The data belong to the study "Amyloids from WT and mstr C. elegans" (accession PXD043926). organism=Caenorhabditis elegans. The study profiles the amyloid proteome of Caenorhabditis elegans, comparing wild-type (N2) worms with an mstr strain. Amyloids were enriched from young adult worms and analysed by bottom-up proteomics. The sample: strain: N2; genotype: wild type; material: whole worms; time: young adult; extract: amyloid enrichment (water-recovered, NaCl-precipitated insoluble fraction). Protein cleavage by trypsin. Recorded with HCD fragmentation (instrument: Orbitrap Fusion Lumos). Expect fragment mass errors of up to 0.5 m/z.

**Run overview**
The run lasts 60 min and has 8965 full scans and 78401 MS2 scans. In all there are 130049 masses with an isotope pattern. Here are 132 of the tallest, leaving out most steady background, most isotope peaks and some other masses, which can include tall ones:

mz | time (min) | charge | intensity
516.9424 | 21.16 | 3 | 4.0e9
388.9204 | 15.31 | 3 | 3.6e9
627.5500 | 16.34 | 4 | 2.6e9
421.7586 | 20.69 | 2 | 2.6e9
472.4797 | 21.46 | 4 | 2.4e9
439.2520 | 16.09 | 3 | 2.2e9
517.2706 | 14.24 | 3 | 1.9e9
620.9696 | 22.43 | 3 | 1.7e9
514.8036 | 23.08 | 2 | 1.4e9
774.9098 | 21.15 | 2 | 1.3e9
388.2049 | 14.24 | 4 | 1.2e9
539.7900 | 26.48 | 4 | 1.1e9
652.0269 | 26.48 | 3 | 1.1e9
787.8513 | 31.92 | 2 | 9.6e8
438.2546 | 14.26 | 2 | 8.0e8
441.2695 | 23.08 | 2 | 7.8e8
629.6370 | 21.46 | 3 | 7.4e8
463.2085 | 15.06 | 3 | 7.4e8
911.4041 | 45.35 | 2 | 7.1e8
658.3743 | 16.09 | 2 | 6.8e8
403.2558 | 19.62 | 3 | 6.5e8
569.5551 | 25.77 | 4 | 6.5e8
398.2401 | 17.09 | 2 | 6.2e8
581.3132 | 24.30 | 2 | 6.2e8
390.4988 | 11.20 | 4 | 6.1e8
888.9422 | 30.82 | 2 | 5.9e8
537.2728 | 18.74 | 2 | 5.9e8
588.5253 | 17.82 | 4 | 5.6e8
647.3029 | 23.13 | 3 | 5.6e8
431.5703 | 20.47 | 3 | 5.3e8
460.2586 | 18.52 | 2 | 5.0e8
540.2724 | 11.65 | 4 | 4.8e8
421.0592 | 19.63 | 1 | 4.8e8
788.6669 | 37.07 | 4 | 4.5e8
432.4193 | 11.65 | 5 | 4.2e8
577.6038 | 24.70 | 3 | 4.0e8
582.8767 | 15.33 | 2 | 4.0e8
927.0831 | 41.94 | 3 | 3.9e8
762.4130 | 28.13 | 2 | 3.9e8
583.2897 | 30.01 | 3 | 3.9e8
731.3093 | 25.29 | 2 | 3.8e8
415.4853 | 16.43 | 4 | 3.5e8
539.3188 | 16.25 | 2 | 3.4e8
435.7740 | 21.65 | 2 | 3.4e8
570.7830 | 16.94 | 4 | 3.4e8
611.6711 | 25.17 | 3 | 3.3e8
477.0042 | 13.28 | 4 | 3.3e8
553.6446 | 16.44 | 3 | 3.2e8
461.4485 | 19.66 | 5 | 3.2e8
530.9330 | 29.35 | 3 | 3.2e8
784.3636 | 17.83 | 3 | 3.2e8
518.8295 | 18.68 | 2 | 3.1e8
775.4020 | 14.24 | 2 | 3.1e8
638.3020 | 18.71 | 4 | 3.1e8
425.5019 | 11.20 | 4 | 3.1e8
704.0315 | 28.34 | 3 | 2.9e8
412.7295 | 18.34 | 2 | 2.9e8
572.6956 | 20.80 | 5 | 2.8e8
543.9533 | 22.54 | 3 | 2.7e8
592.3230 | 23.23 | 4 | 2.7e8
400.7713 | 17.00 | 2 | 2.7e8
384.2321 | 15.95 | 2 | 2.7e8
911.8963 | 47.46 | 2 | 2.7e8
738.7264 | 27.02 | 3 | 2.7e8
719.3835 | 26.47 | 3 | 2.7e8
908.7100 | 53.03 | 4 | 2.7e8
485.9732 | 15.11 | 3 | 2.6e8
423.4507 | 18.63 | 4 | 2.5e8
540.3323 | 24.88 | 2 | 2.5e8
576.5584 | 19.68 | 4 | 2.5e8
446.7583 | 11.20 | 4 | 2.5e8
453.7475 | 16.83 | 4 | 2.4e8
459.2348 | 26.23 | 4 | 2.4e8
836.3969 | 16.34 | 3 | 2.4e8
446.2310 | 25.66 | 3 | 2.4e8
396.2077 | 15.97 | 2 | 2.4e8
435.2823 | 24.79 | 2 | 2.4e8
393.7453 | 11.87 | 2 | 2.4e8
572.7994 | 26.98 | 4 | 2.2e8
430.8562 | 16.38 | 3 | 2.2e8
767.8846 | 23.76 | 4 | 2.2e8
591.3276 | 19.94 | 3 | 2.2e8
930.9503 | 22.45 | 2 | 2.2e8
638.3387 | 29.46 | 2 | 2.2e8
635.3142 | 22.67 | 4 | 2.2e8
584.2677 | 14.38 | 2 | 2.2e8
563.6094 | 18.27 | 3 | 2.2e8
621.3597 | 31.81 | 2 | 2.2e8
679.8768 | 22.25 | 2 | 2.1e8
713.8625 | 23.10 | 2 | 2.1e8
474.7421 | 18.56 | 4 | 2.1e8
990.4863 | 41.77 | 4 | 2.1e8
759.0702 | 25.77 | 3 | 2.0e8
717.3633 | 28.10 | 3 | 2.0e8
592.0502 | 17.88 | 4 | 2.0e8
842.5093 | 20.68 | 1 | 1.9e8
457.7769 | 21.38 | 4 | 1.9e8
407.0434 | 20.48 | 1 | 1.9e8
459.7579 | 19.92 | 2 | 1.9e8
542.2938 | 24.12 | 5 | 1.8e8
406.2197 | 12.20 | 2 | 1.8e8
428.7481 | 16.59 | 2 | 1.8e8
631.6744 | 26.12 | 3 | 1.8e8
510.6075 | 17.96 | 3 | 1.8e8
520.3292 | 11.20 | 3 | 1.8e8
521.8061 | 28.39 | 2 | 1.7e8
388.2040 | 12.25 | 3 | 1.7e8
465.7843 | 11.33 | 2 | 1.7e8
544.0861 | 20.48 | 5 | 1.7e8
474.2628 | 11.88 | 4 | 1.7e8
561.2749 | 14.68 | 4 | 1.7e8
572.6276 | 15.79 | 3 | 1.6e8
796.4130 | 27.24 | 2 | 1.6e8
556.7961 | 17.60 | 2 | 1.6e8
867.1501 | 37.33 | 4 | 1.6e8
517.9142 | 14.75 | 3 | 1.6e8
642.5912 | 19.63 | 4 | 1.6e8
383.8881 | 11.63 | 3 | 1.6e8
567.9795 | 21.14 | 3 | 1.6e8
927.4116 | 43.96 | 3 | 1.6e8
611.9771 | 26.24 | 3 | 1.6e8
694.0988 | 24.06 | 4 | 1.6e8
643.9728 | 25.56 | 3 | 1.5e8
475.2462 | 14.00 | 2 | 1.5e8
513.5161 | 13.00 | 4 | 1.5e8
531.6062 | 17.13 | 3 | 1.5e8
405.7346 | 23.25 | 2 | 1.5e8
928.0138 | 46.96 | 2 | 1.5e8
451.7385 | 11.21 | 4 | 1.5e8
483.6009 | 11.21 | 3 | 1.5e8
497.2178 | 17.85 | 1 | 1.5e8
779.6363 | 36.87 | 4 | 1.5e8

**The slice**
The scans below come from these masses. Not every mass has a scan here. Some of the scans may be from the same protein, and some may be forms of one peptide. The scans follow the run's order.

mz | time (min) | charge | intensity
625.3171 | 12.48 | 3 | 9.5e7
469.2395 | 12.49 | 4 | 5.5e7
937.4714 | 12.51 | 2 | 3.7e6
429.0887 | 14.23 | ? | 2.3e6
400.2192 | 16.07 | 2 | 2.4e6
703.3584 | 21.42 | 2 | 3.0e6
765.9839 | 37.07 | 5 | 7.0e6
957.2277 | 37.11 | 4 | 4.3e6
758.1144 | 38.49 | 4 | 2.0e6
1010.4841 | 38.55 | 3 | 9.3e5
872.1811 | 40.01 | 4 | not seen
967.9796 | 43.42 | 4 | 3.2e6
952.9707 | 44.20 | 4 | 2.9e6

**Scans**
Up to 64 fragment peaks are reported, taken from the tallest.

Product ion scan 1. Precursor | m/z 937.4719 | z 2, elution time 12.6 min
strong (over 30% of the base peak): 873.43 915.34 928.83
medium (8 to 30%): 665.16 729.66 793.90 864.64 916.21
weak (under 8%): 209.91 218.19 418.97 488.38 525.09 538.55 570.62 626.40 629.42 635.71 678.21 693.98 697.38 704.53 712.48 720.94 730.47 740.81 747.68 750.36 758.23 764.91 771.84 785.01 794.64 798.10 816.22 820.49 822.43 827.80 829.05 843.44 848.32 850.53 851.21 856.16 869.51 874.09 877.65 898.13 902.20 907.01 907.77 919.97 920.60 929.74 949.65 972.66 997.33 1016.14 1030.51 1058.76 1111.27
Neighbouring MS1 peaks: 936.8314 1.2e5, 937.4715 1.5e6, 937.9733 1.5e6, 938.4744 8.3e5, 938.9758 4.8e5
Fragment ions:
y5: 488.38
y9: 972.66
y12^2: 665.16
y14^2: 793.90
b9: 1058.76
b12^2: 693.98
b15^2: 829.05
b16^2: 864.64
y13^2 or b13^2: 729.66
p-H2O^2: 928.83
Candidate sequences:
1. TADEEARERQTVAAQAK: 99%

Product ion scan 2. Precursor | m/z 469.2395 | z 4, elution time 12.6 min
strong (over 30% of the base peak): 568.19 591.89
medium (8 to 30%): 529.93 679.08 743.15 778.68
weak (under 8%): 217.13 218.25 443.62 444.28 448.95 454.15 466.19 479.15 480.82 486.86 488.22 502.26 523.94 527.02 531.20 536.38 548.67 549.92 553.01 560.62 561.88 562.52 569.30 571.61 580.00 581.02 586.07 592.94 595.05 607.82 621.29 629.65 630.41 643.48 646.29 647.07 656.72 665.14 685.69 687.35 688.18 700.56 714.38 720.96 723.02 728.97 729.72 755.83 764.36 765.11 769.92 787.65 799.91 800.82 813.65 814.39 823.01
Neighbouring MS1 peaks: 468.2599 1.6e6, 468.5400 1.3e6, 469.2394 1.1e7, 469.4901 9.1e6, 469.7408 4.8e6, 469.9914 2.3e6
Fragment ions:
y2: 218.25
y5: 488.22
y12^2: 665.14
y15^3: 568.19
y16^3: 591.89
b14^2: 765.11
b9^2 or y14^3: 529.93
Candidate sequences:
1. TADEEARERQTVAAQAK: 95%

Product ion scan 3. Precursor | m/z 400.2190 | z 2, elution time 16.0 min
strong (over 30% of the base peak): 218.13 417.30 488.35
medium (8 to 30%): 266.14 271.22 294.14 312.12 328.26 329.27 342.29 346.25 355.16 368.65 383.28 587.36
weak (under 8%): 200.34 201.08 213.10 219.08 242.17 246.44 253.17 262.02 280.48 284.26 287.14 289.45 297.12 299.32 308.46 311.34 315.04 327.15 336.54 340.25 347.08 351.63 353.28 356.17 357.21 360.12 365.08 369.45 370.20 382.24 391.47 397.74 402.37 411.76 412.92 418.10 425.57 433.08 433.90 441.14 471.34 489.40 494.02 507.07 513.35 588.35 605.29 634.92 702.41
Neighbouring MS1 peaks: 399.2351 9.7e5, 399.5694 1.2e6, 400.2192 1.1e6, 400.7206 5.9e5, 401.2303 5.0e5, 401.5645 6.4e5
Fragment ions:
y2: 218.13
y3: 346.25
y4: 417.30
y5: 488.35
y6: 587.36
b2: 213.10
b3: 312.12
b4: 383.28
y3-H2O: 328.26
y3-NH3: 329.27
b3-H2O: 294.14
a3: 284.26
y4 13C: 418.10
y5 13C: 489.40
y6 13C: 588.35
Candidate sequences:
1. [Gln->pyro-Glu]-QTVAAQAK: 99%

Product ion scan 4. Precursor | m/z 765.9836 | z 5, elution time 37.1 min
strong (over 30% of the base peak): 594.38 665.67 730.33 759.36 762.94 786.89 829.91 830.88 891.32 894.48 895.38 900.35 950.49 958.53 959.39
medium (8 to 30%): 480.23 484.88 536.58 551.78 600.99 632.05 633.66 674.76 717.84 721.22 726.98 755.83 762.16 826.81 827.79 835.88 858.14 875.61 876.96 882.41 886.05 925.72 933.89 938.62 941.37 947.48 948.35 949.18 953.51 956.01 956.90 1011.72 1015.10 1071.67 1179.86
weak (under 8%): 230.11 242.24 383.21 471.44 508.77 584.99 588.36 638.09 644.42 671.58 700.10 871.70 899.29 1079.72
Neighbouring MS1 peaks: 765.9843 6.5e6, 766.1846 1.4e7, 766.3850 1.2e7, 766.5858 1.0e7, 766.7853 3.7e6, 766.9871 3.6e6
Fragment ions:
y5: 644.42
y8: 958.53
y9: 1071.67
y9^2: 536.58
y10^2: 600.99
y11^2: 665.67
y17^2: 1015.10
b2: 230.11
b5: 471.44
b16^2: 899.29
b17^2: 956.01
y20^3 or y13^2: 786.89
y14^2 or y21^3: 829.91
b9-H2O or y15^2: 894.48
Candidate sequences:
1. QTVAAQAKNYQHEAEQLQESLEEEIEGKNEILR: 99%

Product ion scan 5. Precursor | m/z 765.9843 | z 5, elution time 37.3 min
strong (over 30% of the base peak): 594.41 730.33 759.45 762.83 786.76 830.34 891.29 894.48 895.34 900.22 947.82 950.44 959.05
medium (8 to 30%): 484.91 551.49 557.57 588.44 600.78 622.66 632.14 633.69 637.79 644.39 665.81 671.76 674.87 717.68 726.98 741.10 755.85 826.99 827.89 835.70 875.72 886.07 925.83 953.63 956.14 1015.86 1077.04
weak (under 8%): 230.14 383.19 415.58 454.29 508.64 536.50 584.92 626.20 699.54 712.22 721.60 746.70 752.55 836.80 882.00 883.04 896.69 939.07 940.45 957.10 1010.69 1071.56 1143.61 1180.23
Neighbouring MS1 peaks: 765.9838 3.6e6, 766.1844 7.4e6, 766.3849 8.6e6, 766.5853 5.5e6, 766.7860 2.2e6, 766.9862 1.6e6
Same precursor as scan 4 and at about the same time. Recurring here: scan 4's b2, b17^2, y5, y9, y9^2 and y10^2.
Fragment ions:
y5: 644.39
y9: 1071.56
y9^2: 536.50
y10^2: 600.78
y19^2: 1143.61
b2: 230.14
b15^2: 835.70
b17^2: 956.14
b17^3: 637.79
y8-H2O: 940.45
b5-NH3: 454.29
y20^3 or y13^2: 786.76
b9-H2O or y15^2: 894.48
Candidate sequences:
1. QTVAAQAKNYQHEAEQLQESLEEEIEGKNEILR: 90%

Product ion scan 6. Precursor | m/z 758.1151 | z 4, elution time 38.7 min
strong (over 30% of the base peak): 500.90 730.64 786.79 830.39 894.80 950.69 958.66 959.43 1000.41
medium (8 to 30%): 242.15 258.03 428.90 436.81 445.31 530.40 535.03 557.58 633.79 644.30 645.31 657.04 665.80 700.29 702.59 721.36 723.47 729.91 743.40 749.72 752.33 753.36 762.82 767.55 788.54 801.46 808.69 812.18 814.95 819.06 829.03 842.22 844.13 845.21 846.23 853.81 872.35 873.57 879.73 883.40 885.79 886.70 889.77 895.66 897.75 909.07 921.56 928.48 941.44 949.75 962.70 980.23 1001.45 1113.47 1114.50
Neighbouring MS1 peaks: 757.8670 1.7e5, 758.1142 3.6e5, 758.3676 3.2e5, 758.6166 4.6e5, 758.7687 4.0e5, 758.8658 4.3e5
Fragment ions:
y4: 530.40
y5: 645.31
y7: 830.39
y8: 959.43
y11^2: 665.80
y12^2: 730.64
y15^2: 894.80
y16^2: 958.66
b6: 743.40
b7: 872.35
b7^2: 436.81
b8: 1000.41
b8^2: 500.90
b9: 1113.47
y8-H2O: 941.44
y13^2 or y20^3: 786.79
b8 13C: 1001.45
Candidate sequences:
1. NYQHEAEQLQESLEEEIEGKN[Deamidated]EILR: 90%

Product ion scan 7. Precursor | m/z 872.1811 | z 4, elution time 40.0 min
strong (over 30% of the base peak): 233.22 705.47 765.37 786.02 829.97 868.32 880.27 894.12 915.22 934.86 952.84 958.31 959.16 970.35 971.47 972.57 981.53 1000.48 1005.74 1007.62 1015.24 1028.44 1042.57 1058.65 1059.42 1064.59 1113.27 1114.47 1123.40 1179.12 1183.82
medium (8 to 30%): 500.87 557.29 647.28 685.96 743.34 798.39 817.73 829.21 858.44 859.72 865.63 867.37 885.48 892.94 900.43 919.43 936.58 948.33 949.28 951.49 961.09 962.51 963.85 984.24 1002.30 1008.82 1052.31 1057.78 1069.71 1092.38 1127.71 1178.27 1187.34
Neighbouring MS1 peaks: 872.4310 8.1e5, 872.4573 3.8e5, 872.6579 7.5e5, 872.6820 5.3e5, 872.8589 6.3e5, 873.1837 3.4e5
Fragment ions:
y15^2: 894.12
y16^2: 958.31
y17^2: 1015.24
y18^2: 1058.65
y19^2: 1123.40
y20^2: 1187.34
b6: 743.34
b8: 1000.48
b8^2: 500.87
b9^2: 557.29
b11^2: 685.96
b13^2: 786.02
b24^3: 952.84
y20-H2O^2: 1178.27
b15^2 or y23^3: 915.22
Candidate sequences:
1. NYQHEAEQLQESLEEEIEGKN[Deamidated]EILRQLSK: 35%
2. NYQHEAEQLQESLEEEIEGKNEILRQ[Deamidated]LSK: 35%
3. NYQHEAEQLQESLEEEIEGKNEILR[Deamidated]QLSK: 10%
4. other: 20%
The fragments leave the site open.

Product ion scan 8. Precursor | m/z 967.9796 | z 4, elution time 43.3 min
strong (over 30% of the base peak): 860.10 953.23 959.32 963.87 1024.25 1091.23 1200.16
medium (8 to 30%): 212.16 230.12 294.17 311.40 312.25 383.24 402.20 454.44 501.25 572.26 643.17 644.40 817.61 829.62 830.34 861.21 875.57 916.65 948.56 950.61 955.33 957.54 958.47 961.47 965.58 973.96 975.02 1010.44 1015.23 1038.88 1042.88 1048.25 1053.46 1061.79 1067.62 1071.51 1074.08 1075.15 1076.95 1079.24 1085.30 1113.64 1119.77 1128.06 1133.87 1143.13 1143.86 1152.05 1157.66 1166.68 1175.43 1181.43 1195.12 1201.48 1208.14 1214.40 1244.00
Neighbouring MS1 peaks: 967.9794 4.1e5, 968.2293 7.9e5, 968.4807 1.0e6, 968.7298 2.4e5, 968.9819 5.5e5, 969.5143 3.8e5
Compared with scan 5, the neutral mass is about 43.00 Da heavier. The peaks in common include scan 5's b2, y5, y9 and y19^2.
Fragment ions:
y5: 644.40
y9: 1071.51
y17^2: 1015.23
y18^2: 1079.24
y19^2: 1143.86
y21^2: 1244.00
y25^3: 1010.44
y27^3: 1091.23
b2: 230.12
b9: 955.33
y9-H2O: 1053.46
b2-H2O: 212.16
y3-H2O or b4-NH3: 383.24
y7 or y21^3: 829.62
p-H2O^4: 963.87
Candidate sequences:
1. QTVAAQAK[Carbamyl]NYQHEAEQLQESLEEEIEGKNEILR: 75%
2. other: 25%

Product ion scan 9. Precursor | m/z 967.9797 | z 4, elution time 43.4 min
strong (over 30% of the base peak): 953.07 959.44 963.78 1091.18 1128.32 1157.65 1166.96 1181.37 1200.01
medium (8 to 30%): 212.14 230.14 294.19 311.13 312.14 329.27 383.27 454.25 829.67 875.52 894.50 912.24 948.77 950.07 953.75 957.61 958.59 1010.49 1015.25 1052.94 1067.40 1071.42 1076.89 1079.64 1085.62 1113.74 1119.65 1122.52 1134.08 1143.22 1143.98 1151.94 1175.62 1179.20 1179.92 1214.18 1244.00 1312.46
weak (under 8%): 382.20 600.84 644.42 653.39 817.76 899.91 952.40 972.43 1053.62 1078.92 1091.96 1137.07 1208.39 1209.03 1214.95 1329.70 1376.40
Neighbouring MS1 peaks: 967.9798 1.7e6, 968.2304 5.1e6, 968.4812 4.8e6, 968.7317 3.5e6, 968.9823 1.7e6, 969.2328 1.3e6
Compared with scan 5, the neutral mass is about 43.00 Da heavier. Shared peaks include that scan's b2, y5, y9 and y10^2.
Fragment ions:
y5: 644.42
y9: 1071.42
y10^2: 600.84
y11: 1329.70
y15^2: 894.50
y17^2: 1015.25
y18^2: 1078.92
y20^2: 1179.20
y21^2: 1244.00
y22^2: 1312.46
y22^3: 875.52
y23^2: 1376.40
y24^3: 972.43
y25^3: 1010.49
y26^3: 1067.40
y27^3: 1091.18
y29^3: 1157.65
y30^3: 1181.37
y31^3: 1214.18
b2: 230.14
b3: 329.27
y9-H2O: 1053.62
b2-H2O: 212.14
b3-H2O: 311.13
b3-NH3: 312.14
b4-H2O: 382.20
b5-NH3: 454.25
b7-NH3: 653.39
b4-NH3 or y3-H2O: 383.27
y7 or y21^3: 829.67
p-H2O^4: 963.78
Candidate sequences:
1. QTVAAQAK[Carbamyl]NYQHEAEQLQESLEEEIEGKNEILR: 85%
2. other: 15%

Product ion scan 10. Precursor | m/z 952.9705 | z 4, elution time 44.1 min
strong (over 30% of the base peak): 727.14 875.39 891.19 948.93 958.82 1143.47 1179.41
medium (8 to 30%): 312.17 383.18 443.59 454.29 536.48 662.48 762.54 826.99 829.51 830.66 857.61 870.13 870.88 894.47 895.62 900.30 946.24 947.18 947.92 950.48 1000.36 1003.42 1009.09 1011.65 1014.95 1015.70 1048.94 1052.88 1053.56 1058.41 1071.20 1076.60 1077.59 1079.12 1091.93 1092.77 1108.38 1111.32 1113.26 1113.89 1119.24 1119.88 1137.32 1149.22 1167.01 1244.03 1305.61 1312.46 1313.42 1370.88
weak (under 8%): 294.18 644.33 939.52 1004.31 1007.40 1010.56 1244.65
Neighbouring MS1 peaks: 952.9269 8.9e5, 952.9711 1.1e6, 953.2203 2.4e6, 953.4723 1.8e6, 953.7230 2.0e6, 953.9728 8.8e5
Compared with scan 4, the neutral mass is about 17.03 Da lighter. Shared peaks include scan 4's y5, y9^2 and y17^2. Shifted by that mass, divided by the ion's charge: that scan's b5 to 454.29, b16^2 to 891.19, b17^2 to 947.92.
Fragment ions:
y5: 644.33
y7: 829.51
y9^2: 536.48
y15^2: 894.47
y16^2: 958.82
y17^2: 1014.95
y18^2: 1079.12
y19^2: 1143.47
y20^2: 1179.41
y21^2: 1244.03
y22^2: 1312.46
y22^3: 875.39
y25^3: 1010.56
b3: 312.17
b4: 383.18
b5: 454.29
b10: 1058.41
b12^2: 662.48
b13^2: 727.14
b14^2: 762.54
b15^2: 826.99
b16^2: 891.19
b17^2: 947.92
b18^2: 1011.65
y9-H2O: 1053.56
b3-H2O: 294.18
y7 13C: 830.66
Candidate sequences:
1. [Gln->pyro-Glu]-QTVAAQAKNYQHEAEQLQESLEEEIEGKNEILR: 99%

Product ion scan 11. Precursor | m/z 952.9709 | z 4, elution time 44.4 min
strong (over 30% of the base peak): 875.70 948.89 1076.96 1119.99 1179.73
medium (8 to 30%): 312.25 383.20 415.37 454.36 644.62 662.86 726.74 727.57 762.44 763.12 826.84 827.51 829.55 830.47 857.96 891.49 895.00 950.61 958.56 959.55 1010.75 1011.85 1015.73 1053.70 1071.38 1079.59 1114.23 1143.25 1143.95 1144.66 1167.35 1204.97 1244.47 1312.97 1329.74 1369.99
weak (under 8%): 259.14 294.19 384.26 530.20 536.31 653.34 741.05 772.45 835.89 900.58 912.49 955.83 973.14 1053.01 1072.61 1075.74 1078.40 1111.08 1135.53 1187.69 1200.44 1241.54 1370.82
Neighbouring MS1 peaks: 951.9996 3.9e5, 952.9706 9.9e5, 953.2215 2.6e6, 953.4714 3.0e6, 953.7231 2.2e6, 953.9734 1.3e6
The same precursor as scan 10 and at about the same time. Recurring here: scan 10's b4, b5, b14^2, b15^2, b18^2, y7, y9^2 and y19^2.
Fragment ions:
y6: 772.45
y7: 829.55
y7^2: 415.37
y8: 958.56
y9^2: 536.31
y11: 1329.74
y19^2: 1143.95
y26^3: 1053.01
y27^3: 1076.96
y29^3: 1143.25
b3: 312.25
b4: 383.20
b5: 454.36
b7: 653.34
b14^2: 762.44
b15^2: 826.84
b18^2: 1011.85
b20^2: 1119.99
b24^2: 1369.99
y9-H2O: 1053.70
b3-H2O: 294.19
p-H2O^4: 948.89
y8 13C: 959.55
Candidate sequences:
1. [Gln->pyro-Glu]-QTVAAQAKNYQHEAEQLQESLEEEIEGKNEILR: 99%

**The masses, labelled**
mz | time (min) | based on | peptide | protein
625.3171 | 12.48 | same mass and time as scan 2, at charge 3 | TADEEARERQTVAAQAK | unc-54
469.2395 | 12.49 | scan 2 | TADEEARERQTVAAQAK | unc-54
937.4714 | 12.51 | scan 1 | TADEEARERQTVAAQAK | unc-54
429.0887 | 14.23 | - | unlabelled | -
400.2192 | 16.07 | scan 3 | [Gln->pyro-Glu]-QTVAAQAK | unc-54
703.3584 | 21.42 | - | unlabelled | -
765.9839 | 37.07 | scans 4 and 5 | QTVAAQAKNYQHEAEQLQESLEEEIEGKNEILR | unc-54
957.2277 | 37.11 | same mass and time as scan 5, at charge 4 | QTVAAQAKNYQHEAEQLQESLEEEIEGKNEILR | unc-54
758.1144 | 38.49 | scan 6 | NYQHEAEQLQESLEEEIEGKN[Deamidated]EILR | unc-54
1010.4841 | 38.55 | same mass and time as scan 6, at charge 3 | NYQHEAEQLQESLEEEIEGKN[Deamidated]EILR | unc-54
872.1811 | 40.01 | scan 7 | NYQHEAEQLQESLEEEIEGKN[Deamidated]EILRQLSK (only a guess) | unc-54, if the peptide is right
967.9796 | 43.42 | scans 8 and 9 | QTVAAQAK[Carbamyl]NYQHEAEQLQESLEEEIEGKNEILR | unc-54
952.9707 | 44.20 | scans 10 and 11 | [Gln->pyro-Glu]-QTVAAQAKNYQHEAEQLQESLEEEIEGKNEILR | unc-54

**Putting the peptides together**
- Scans 1, 2, 3, 4, 5, 6, 9, 10 and 11: 4 peptides of Myosin-4 (unc-54, P02566). These scans cover residues 1327-1368 of its 1963 residues. Scans 7 and 8 may belong here too.